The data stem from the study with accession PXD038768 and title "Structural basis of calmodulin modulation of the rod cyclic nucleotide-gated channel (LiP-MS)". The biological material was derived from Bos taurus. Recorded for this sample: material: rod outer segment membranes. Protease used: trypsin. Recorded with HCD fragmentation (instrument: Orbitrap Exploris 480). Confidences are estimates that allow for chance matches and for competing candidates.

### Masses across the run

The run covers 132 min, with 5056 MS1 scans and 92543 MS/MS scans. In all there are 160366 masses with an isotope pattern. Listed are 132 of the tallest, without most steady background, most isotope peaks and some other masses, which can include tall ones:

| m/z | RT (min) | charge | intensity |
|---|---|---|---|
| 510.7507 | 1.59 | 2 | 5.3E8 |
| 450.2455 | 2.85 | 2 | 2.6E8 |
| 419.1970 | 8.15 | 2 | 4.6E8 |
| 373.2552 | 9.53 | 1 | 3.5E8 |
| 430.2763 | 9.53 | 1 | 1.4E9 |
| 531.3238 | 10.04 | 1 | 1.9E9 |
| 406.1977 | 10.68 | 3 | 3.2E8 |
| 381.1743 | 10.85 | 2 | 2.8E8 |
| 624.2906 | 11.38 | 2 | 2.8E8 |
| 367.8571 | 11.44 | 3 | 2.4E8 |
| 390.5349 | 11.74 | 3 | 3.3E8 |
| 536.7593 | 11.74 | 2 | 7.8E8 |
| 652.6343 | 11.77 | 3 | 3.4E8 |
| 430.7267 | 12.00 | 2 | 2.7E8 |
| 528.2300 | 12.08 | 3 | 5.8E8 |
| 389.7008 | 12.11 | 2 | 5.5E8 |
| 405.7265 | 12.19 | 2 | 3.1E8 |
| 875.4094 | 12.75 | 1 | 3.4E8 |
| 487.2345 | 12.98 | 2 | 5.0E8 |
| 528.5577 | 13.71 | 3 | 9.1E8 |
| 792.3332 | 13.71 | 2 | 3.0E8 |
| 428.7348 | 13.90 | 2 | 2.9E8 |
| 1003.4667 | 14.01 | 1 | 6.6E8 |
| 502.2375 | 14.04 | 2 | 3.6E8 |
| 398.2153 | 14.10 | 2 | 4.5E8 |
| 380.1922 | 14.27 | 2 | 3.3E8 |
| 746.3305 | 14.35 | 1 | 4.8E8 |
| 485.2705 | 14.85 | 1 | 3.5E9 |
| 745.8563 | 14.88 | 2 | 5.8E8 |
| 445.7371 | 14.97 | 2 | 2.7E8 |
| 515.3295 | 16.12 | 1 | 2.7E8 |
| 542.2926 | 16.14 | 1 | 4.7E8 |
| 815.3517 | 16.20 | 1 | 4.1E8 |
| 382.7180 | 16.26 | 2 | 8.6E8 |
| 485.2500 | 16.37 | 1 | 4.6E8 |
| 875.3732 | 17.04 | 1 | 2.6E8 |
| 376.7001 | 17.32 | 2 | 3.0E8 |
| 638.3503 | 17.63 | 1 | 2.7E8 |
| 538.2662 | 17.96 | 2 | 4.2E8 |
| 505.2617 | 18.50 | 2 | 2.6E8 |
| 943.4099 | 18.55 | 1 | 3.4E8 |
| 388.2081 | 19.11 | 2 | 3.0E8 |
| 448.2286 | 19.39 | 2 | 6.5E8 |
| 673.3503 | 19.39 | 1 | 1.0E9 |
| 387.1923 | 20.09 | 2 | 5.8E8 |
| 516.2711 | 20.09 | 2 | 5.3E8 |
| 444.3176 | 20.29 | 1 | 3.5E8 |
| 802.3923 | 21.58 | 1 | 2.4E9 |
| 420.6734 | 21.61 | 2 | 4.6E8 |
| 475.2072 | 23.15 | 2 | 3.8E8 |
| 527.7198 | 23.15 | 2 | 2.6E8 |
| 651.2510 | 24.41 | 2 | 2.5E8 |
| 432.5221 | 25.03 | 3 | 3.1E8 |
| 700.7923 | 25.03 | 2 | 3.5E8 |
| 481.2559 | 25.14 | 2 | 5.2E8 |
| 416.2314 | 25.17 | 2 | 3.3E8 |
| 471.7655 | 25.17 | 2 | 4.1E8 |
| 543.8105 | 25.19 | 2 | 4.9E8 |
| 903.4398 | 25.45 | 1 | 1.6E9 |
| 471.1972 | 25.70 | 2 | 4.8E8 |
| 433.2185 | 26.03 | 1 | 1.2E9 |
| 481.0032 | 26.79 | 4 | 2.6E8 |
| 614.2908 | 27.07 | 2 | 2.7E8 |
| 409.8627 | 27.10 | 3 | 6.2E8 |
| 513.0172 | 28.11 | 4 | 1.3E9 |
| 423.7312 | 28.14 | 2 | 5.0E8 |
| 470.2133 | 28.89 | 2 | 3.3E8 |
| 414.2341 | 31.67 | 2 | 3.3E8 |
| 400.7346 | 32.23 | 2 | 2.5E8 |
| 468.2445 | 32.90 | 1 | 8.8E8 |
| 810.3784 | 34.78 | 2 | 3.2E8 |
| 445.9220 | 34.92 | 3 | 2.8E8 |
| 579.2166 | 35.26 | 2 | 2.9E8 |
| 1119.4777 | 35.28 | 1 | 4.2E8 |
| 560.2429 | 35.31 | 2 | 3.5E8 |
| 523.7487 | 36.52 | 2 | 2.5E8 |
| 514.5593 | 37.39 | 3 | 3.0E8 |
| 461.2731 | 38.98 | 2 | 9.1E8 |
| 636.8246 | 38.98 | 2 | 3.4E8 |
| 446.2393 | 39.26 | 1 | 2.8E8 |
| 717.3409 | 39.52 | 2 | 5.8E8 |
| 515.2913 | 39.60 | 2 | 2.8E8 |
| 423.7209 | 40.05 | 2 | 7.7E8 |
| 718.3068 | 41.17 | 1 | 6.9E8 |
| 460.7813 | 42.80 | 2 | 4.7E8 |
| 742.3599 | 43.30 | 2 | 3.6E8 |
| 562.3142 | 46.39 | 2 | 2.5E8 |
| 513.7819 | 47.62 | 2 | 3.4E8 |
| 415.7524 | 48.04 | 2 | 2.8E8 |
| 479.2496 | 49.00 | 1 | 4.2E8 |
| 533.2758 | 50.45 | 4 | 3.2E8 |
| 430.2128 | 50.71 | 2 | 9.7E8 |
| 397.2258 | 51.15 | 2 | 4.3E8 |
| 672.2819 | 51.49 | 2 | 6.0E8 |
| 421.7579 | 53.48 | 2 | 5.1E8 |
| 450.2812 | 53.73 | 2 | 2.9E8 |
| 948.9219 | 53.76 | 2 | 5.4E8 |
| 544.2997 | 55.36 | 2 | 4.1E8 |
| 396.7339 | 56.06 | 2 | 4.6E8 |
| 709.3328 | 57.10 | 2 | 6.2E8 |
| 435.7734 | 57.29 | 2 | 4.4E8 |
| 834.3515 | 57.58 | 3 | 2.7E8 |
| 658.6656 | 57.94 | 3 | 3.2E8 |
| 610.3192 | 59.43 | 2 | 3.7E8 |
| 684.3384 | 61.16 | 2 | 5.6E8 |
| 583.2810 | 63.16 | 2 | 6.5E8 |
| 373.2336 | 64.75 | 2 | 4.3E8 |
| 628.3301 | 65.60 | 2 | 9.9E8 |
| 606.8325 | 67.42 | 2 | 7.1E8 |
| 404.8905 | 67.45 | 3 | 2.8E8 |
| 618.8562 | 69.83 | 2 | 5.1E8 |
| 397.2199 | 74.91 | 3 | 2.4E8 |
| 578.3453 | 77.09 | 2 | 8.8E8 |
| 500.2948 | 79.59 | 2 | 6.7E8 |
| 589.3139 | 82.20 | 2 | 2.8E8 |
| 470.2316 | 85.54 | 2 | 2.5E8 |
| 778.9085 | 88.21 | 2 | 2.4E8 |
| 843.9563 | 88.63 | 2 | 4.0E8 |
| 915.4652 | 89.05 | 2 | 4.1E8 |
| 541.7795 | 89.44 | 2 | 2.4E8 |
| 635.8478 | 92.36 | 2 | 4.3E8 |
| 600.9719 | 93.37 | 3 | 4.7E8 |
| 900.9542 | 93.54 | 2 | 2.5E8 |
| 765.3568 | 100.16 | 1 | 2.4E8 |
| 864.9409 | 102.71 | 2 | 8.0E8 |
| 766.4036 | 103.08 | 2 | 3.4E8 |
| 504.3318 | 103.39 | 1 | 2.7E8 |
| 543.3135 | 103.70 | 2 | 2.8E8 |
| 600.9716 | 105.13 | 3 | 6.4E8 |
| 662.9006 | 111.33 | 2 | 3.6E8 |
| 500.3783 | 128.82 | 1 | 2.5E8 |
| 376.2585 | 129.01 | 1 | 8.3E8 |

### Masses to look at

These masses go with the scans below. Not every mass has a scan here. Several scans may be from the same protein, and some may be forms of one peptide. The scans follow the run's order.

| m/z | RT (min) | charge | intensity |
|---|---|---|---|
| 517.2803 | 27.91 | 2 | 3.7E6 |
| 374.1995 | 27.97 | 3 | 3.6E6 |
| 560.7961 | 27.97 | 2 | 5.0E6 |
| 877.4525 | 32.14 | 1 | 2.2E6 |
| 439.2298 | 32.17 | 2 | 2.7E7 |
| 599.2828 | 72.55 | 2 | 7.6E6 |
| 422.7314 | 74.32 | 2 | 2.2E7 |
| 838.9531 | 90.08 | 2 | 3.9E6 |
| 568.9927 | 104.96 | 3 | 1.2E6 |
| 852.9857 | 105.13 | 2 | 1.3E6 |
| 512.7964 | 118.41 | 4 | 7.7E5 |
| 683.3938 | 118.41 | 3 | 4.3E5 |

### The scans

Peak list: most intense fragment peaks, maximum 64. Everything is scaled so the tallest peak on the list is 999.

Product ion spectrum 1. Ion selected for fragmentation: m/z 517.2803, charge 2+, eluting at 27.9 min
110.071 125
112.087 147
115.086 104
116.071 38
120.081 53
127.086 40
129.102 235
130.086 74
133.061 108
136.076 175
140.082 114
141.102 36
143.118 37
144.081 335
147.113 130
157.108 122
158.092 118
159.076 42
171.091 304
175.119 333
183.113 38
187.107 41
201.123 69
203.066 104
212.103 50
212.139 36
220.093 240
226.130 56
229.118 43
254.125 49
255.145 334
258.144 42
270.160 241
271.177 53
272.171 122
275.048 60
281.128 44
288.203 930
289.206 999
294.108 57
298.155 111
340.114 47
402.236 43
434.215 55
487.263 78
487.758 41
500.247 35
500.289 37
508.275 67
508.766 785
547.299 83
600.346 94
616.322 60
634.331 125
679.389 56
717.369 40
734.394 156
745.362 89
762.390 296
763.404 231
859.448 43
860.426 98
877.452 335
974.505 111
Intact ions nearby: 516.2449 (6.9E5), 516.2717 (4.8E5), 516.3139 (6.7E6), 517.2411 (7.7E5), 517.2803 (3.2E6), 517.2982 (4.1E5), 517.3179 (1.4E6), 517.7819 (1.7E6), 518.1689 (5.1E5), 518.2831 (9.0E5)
Fragment matches:
m/z 112.087: immonium R-NH3
m/z 136.076: immonium Y
m/z 157.108: y1-H2O
m/z 158.092: y1-NH3
m/z 175.119: y1
m/z 254.125: b2-NH3
m/z 255.145: y2-NH3
m/z 272.171: y2
m/z 434.215: b3
m/z 487.263: y4
m/z 508.275: parent-H2O 2+
m/z 508.766: parent-NH3 2+
m/z 547.299: b4
m/z 600.346: y5
m/z 616.322: b5-H2O
m/z 634.331: b5
m/z 734.394: a6
m/z 745.362: b6-NH3
m/z 762.390: b6
m/z 763.404: y6
m/z 859.448: b7
m/z 860.426: y7-NH3
m/z 877.452: y7
First choice: RNYLSQPR
How sure: secure
Source protein: V-type proton ATPase subunit B, brain isoform (ATP6V1B2, P31408)

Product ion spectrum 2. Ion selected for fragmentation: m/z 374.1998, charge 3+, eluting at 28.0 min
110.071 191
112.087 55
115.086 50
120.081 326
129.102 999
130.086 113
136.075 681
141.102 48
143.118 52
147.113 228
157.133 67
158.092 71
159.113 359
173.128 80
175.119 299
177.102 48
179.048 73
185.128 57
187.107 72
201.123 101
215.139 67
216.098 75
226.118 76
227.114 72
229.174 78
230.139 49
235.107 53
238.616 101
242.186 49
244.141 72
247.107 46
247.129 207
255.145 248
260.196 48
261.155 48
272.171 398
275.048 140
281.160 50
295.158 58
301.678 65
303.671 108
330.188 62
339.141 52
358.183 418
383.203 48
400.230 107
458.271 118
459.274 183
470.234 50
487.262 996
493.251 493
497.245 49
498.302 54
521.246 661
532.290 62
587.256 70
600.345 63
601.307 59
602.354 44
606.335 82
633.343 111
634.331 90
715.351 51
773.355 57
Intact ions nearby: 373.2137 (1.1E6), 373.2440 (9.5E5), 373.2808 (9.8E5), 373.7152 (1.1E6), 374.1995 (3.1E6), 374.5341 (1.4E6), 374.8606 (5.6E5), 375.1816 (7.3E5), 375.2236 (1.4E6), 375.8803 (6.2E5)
Relative to scan 1, this peptide measures about 87.03 Da heavier. Shared peaks include scan 1's y1, y2, y4 and y5. Moved by the same mass: that scan's b3 to 521.246 (b4 here), b4 to 634.331 (b5 here).
Fragment matches:
m/z 112.087: immonium R-NH3
m/z 136.075: immonium Y
m/z 158.092: y1-NH3
m/z 173.128: int(LS-CO)
m/z 175.119: y1
m/z 201.123: int(LS)
m/z 216.098: int(SQ)
m/z 226.118: int(QP)
m/z 227.114: b2-NH3
m/z 244.141: b2
m/z 255.145: y2-NH3
m/z 272.171: y2
m/z 330.188: a3
m/z 358.183: b3
m/z 383.203: y3-NH3
m/z 400.230: y3
m/z 470.234: y4-NH3
m/z 487.262: y4
m/z 493.251: a4
m/z 521.246: b4
m/z 600.345: y5
m/z 606.335: a5
m/z 634.331: b5
First choice: SRNYLSQPR
How sure: secure
Source protein: V-type proton ATPase subunit B, brain isoform (ATP6V1B2, P31408)

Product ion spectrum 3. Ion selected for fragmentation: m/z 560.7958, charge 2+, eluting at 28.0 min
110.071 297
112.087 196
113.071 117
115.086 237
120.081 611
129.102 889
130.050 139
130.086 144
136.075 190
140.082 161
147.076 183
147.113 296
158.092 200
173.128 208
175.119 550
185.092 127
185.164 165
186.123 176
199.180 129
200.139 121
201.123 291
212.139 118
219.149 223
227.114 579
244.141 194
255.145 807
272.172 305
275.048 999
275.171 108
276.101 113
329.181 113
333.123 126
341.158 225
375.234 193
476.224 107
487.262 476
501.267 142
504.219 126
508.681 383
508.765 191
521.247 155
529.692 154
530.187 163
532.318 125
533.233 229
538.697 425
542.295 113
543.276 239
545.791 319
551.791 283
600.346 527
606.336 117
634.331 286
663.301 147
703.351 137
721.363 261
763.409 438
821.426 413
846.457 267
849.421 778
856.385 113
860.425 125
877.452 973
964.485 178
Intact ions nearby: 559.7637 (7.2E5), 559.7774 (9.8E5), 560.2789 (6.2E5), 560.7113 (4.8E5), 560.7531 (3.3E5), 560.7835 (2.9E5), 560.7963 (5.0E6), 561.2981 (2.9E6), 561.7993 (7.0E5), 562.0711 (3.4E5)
The same neutral mass as scan 2, in a different charge state and at about the same time. The peaks in common include scan 2's b2, b4, b5, y1, y2, y4 and y5.
Fragment matches:
m/z 112.087: immonium R-NH3
m/z 136.075: immonium Y
m/z 158.092: y1-NH3
m/z 173.128: int(LS-CO)
m/z 175.119: y1
m/z 201.123: int(LS)
m/z 227.114: b2-NH3
m/z 244.141: b2
m/z 255.145: y2-NH3
m/z 272.172: y2
m/z 329.181: int(LSQ)
m/z 341.158: b3-NH3
m/z 487.262: y4
m/z 504.219: b4-NH3
m/z 508.765: y8-NH3 2+
m/z 521.247: b4
m/z 551.791: parent-H2O 2+
m/z 600.346: y5
m/z 606.336: a5
m/z 634.331: b5
m/z 703.351: b6-H2O
m/z 721.363: b6
m/z 763.409: y6
m/z 821.426: a7
m/z 849.421: b7
m/z 860.425: y7-NH3
m/z 877.452: y7
First choice: SRNYLSQPR
How sure: secure
Source protein: V-type proton ATPase subunit B, brain isoform (ATP6V1B2, P31408)

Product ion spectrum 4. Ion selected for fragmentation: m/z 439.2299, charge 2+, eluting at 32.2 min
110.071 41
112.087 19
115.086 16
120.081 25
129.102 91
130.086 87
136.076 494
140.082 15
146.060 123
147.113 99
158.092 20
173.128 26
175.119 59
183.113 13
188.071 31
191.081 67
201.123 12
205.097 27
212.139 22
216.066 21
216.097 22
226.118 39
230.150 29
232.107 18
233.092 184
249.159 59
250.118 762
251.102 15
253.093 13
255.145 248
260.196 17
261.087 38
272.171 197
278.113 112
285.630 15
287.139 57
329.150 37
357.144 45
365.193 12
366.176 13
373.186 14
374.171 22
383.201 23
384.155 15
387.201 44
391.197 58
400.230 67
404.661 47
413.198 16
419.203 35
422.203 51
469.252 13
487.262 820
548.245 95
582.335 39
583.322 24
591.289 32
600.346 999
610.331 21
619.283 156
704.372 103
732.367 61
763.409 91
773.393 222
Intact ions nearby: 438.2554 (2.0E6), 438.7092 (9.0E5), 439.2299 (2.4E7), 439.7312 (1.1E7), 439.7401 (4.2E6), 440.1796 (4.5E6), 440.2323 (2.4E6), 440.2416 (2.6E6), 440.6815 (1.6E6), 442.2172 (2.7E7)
Relative to scan 1, the neutral mass is about 156.10 Da lighter. The peaks in common include scan 1's y1, y2, y4, y5 and y6. Moved by the same mass: that scan's b3 to 278.113 (b2 here), b4 to 391.197 (b3 here).
Fragment matches:
m/z 112.087: immonium R-NH3
m/z 136.076: immonium Y
m/z 158.092: y1-NH3
m/z 173.128: int(LS-CO)
m/z 175.119: y1
m/z 183.113: int(LS-H2O)
m/z 201.123: int(LS)
m/z 216.097: int(SQ)
m/z 226.118: int(QP)
m/z 250.118: a2
m/z 255.145: y2-NH3
m/z 261.087: b2-NH3
m/z 272.171: y2
m/z 278.113: b2
m/z 373.186: b3-H2O
m/z 374.171: b3-NH3
m/z 383.201: y3-NH3
m/z 391.197: b3
m/z 400.230: y3
m/z 469.252: y4-H2O
m/z 487.262: y4
m/z 582.335: y5-H2O
m/z 583.322: y5-NH3
m/z 600.346: y5
m/z 763.409: y6
First choice: NYLSQPR
How sure: secure
Source protein: V-type proton ATPase subunit B, brain isoform (ATP6V1B2, P31408)

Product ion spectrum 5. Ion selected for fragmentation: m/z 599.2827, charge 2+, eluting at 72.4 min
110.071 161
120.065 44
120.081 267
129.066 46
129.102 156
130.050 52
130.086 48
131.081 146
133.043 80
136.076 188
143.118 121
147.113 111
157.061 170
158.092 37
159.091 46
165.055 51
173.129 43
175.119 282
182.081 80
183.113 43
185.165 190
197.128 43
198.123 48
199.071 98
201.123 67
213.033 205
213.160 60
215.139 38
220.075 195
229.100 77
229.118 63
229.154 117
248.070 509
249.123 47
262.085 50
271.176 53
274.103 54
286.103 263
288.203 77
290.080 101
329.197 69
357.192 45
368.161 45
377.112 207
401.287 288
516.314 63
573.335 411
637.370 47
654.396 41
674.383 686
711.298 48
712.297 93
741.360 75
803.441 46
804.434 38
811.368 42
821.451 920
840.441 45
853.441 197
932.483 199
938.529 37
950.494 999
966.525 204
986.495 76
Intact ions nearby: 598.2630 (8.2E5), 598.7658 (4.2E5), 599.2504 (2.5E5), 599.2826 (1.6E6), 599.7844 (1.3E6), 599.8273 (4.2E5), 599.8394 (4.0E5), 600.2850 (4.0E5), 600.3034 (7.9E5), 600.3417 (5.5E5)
Fragment matches:
m/z 120.081: immonium F
m/z 133.043: immonium C(cam)
m/z 158.092: y1-NH3
m/z 175.119: y1
m/z 201.123: int(DI-CO)
m/z 220.075: a2
m/z 229.118: int(DI)
m/z 248.070: b2
m/z 249.123: int(FT)
m/z 262.085: int(C[Carbamidomethyl]E-CO)
m/z 271.176: y2-NH3
m/z 274.103: int(TGD)
m/z 288.203: y2
m/z 290.080: int(C[Carbamidomethyl]E)
m/z 377.112: b3
m/z 401.287: y3
m/z 516.314: y4
m/z 573.335: y5
m/z 674.383: y6
m/z 803.441: y7-H2O
m/z 821.451: y7
m/z 932.483: y8-H2O
m/z 950.494: y8
First choice: SC[Carbamidomethyl]EFTGDILR
How sure: secure
Source protein: V-type proton ATPase subunit B, brain isoform (ATP6V1B2, P31408)

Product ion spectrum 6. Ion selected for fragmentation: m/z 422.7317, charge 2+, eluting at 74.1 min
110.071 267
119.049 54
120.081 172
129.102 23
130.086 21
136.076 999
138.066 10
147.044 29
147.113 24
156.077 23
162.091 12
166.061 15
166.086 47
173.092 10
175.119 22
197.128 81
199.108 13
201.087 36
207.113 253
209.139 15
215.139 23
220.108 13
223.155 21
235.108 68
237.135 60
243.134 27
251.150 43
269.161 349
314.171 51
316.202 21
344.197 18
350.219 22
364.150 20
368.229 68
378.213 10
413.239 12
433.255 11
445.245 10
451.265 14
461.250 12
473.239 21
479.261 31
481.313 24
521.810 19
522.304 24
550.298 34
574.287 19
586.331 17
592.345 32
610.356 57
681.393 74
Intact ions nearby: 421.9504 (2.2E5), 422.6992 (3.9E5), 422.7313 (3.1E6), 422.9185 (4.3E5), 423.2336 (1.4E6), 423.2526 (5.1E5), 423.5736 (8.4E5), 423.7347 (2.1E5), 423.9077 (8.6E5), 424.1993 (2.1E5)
Fragment matches:
m/z 110.071: immonium H
m/z 136.076: immonium Y
m/z 173.092: int(AE-CO)
m/z 201.087: int(AE)
m/z 207.113: a2
m/z 209.139: int(VH-CO)
m/z 215.139: int(EI-CO)
m/z 235.108: b2
m/z 237.135: int(VH)
m/z 243.134: int(EI)
m/z 251.150: y2-H2O
m/z 269.161: y2
m/z 314.171: int(AEI)
m/z 350.219: y3-H2O
m/z 364.150: b3
m/z 368.229: y3
m/z 413.239: int(AEIV)
m/z 479.261: int(EIVH)
m/z 481.313: y4
m/z 592.345: y5-H2O
m/z 610.356: y5
m/z 681.393: y6
First choice: YAEIVHL
How sure: secure
Source protein: V-type proton ATPase subunit B, brain isoform (ATP6V1B2, P31408)

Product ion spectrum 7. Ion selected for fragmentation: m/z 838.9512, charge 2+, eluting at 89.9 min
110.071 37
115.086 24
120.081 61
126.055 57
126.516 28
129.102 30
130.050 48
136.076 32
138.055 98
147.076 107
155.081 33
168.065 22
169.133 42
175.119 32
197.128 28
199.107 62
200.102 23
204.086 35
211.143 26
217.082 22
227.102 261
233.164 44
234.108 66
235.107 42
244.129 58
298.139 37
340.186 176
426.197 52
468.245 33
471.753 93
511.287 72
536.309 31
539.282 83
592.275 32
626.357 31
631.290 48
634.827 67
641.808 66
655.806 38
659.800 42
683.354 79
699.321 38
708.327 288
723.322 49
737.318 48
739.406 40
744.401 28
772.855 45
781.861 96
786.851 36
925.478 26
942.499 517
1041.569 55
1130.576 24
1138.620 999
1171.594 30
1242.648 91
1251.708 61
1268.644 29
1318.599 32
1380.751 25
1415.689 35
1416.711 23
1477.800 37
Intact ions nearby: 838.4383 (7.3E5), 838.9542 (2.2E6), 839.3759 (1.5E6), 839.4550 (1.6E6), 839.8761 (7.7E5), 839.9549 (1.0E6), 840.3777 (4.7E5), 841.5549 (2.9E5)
Fragment matches:
m/z 155.081: int(GP)
m/z 169.133: int(PV-CO)
m/z 175.119: y1
m/z 197.128: int(PV)
m/z 199.107: int(PT)
m/z 200.102: b3
m/z 211.143: int(LP)
m/z 227.102: int(PE)
m/z 298.139: int(APE)
m/z 340.186: int(PEL)
m/z 426.197: b5
m/z 471.753: y10 2+
m/z 511.287: a6
m/z 536.309: int(PELPV)
m/z 539.282: b6
m/z 626.357: y13 2+
m/z 739.406: y15 2+
m/z 744.401: y8
m/z 925.478: y10-NH3
m/z 942.499: y10
m/z 1041.569: y11
m/z 1138.620: y12
m/z 1251.708: y13
m/z 1380.751: y14
m/z 1477.800: y15
First choice: GAAPELPVPTSGPLAGSR
How sure: probable
Source protein: V-type proton ATPase subunit B, brain isoform (ATP6V1B2, P31408)

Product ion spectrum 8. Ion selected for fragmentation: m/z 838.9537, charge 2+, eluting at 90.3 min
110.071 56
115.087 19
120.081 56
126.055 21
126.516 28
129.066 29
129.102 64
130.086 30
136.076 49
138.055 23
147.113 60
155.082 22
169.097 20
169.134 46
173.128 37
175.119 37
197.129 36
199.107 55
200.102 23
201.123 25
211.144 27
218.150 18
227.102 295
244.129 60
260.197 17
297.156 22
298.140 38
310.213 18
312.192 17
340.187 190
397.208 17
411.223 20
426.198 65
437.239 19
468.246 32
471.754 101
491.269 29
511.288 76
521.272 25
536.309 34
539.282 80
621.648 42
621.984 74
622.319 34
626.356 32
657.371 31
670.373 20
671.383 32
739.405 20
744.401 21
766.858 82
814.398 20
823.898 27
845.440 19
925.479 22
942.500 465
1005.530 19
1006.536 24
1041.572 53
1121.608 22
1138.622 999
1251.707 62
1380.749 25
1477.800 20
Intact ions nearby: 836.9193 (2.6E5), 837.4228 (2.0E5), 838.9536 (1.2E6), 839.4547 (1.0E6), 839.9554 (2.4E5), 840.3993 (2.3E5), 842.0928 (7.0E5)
The same precursor as scan 7 and at about the same time. Recurring here: scan 7's y10 2+, y11, y12, y13, y13 2+, y14, y15 and y15 2+.
Fragment matches:
m/z 129.066: b2
m/z 155.082: int(GP)
m/z 169.097: int(AP)
m/z 169.134: int(PV-CO)
m/z 175.119: y1
m/z 197.129: int(PV)
m/z 199.107: int(PT)
m/z 200.102: b3
m/z 211.144: int(LP)
m/z 227.102: int(PE)
m/z 297.156: b4
m/z 298.140: int(APE)
m/z 310.213: int(LPV)
m/z 340.187: int(PEL)
m/z 411.223: int(APEL)
m/z 426.198: b5
m/z 437.239: int(PELP)
m/z 471.754: y10 2+
m/z 511.288: a6
m/z 521.272: b6-H2O
m/z 536.309: int(PELPV)
m/z 539.282: b6
m/z 626.356: y13 2+
m/z 657.371: y7
m/z 739.405: y15 2+
m/z 744.401: y8
m/z 845.440: y9
m/z 925.479: y10-NH3
m/z 942.500: y10
m/z 1041.572: y11
m/z 1138.622: y12
m/z 1251.707: y13
m/z 1380.749: y14
m/z 1477.800: y15
First choice: GAAPELPVPTSGPLAGSR
How sure: secure
Source protein: V-type proton ATPase subunit B, brain isoform (ATP6V1B2, P31408)

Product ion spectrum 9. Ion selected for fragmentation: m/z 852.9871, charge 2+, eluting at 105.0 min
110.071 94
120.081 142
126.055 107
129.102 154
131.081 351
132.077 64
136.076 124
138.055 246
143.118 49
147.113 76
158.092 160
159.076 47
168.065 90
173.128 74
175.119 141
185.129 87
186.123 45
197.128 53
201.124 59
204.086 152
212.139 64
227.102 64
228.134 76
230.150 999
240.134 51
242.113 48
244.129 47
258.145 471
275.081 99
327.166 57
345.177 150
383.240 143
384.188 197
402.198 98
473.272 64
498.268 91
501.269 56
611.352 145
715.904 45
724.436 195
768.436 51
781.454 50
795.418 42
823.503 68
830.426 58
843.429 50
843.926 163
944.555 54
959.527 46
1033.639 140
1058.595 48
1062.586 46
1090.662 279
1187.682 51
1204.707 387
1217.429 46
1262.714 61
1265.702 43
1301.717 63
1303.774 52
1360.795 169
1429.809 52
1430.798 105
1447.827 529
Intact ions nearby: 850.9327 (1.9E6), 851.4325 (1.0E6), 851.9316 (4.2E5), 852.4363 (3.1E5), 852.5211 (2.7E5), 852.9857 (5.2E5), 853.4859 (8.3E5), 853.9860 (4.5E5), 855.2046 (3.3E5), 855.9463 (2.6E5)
Fragment matches:
m/z 110.071: immonium H
m/z 129.102: y1-H2O
m/z 131.081: a1
m/z 147.113: y1
m/z 159.076: b1
m/z 230.150: a2
m/z 240.134: b2-H2O
m/z 244.129: int(VSG)
m/z 258.145: b2
m/z 327.166: b3-H2O
m/z 345.177: b3
m/z 383.240: y3
m/z 384.188: b4-H2O
m/z 402.198: b4
m/z 473.272: a5
m/z 498.268: y4
m/z 501.269: b5
m/z 611.352: y5
m/z 715.904: y14-NH3 2+
m/z 724.436: y6
m/z 823.503: y7
m/z 1033.639: y9
m/z 1090.662: y10
m/z 1187.682: y11-NH3
m/z 1204.707: y11
m/z 1303.774: y12
m/z 1360.795: y13
m/z 1429.809: y14-H2O
m/z 1430.798: y14-NH3
m/z 1447.827: y14
First choice: [Carbamidomethyl]-TVSGVNGPLVILDHVK
How sure: favoured
Source protein: V-type proton ATPase subunit B, brain isoform (ATP6V1B2, P31408), if the peptide is right

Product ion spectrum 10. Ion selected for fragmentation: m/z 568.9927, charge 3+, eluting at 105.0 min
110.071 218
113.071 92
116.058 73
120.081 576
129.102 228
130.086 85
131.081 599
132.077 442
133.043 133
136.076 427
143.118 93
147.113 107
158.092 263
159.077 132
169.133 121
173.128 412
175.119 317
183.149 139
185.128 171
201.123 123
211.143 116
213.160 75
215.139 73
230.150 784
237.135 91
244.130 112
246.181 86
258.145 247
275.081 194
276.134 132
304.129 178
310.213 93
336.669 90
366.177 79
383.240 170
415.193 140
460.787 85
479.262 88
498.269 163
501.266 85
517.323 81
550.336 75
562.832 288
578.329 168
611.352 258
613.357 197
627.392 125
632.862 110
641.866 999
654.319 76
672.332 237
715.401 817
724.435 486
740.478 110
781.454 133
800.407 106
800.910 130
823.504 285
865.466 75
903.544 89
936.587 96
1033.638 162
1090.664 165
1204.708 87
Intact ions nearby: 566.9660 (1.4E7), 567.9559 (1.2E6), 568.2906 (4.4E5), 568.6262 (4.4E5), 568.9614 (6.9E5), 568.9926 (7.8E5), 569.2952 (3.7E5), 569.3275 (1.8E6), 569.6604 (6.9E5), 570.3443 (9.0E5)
Fragment matches:
m/z 110.071: immonium H
m/z 129.102: y1-H2O
m/z 130.086: y1-NH3
m/z 131.081: a1
m/z 147.113: y1
m/z 159.077: b1
m/z 183.149: int(PL-CO)
m/z 211.143: int(PL)
m/z 213.160: int(LV)
m/z 230.150: a2
m/z 237.135: int(HV)
m/z 244.130: int(VSG)
m/z 246.181: y2
m/z 258.145: b2
m/z 310.213: int(PLV)
m/z 366.177: int(LDH)
m/z 383.240: y3
m/z 479.262: int(ILDH)
m/z 498.269: y4
m/z 501.266: b5
m/z 517.323: y9 2+
m/z 611.352: y5
m/z 654.319: b7-H2O
m/z 672.332: b7
m/z 724.435: y6
m/z 823.504: y7
m/z 936.587: y8
m/z 1033.638: y9
m/z 1090.664: y10
m/z 1204.708: y11
First choice: [Carbamidomethyl]-TVSGVNGPLVILDHVK
How sure: probable
Source protein: V-type proton ATPase subunit B, brain isoform (ATP6V1B2, P31408)

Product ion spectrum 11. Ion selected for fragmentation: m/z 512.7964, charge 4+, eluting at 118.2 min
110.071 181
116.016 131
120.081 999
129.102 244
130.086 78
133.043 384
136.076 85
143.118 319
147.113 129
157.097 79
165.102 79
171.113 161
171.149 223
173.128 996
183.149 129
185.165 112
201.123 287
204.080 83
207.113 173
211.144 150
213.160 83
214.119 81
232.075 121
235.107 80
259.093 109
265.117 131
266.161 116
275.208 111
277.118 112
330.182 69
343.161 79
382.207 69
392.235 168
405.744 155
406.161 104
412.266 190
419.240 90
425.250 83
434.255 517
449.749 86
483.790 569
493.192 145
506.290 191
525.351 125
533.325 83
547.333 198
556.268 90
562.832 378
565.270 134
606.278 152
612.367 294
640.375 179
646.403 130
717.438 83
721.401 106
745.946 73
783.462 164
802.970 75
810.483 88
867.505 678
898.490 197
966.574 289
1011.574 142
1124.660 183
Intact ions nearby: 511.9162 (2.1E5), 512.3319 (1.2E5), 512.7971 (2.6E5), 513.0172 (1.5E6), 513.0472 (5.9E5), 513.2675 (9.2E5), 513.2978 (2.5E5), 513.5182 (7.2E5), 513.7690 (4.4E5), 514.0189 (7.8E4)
Fragment matches:
m/z 110.071: immonium H
m/z 120.081: immonium F
m/z 173.128: a2
m/z 201.123: b2
m/z 382.207: int(NGPL)
m/z 392.235: y6 2+
m/z 419.240: y3
m/z 449.749: y7 2+
m/z 506.290: y8 2+
m/z 547.333: y4
m/z 562.832: y9 2+
m/z 612.367: y10 2+
m/z 646.403: y5
m/z 717.438: y12 2+
m/z 745.946: y13 2+
m/z 783.462: y6
m/z 802.970: y14 2+
m/z 898.490: y7
m/z 1011.574: y8
m/z 1124.660: y9
First choice: TVSGVNGPLVILDHVKFPR
How sure: secure
Source protein: V-type proton ATPase subunit B, brain isoform (ATP6V1B2, P31408)
Apparently also in the isolation window: ISFEEFC[Carbamidomethyl]AVVGGLDIHKK, charge 4, m/z 513.02; its peaks: y1 147.113, y2 275.208, y3 412.266, y4 525.351, b5 606.278, y5 640.375, y7 810.483, y8 867.505, y9 966.574

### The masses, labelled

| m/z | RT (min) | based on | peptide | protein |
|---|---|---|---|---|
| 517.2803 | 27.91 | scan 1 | RNYLSQPR | ATP6V1B2 |
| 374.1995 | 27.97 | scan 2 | SRNYLSQPR | ATP6V1B2 |
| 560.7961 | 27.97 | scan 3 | SRNYLSQPR | ATP6V1B2 |
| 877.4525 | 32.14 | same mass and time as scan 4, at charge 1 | NYLSQPR | ATP6V1B2 |
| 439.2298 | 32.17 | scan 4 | NYLSQPR | ATP6V1B2 |
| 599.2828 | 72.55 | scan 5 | SC[Carbamidomethyl]EFTGDILR | ATP6V1B2 |
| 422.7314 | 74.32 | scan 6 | YAEIVHL | ATP6V1B2 |
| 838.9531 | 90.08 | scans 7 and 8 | GAAPELPVPTSGPLAGSR | ATP6V1B2 |
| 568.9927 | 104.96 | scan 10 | [Carbamidomethyl]-TVSGVNGPLVILDHVK | ATP6V1B2 |
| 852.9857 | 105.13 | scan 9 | [Carbamidomethyl]-TVSGVNGPLVILDHVK (uncertain) | ATP6V1B2, if the peptide is right |
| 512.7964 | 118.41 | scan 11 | TVSGVNGPLVILDHVKFPR | ATP6V1B2 |
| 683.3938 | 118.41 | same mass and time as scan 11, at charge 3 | TVSGVNGPLVILDHVKFPR | ATP6V1B2 |

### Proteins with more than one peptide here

- Scans 1, 2, 3, 4, 5, 6, 7, 8, 10 and 11: 8 peptides of V-type proton ATPase subunit B, brain isoform (ATP6V1B2, P31408). These scans cover residues 12-29, 36-44, 49-74 and 111-120 of its 511 residues. Scan 9 may belong here too.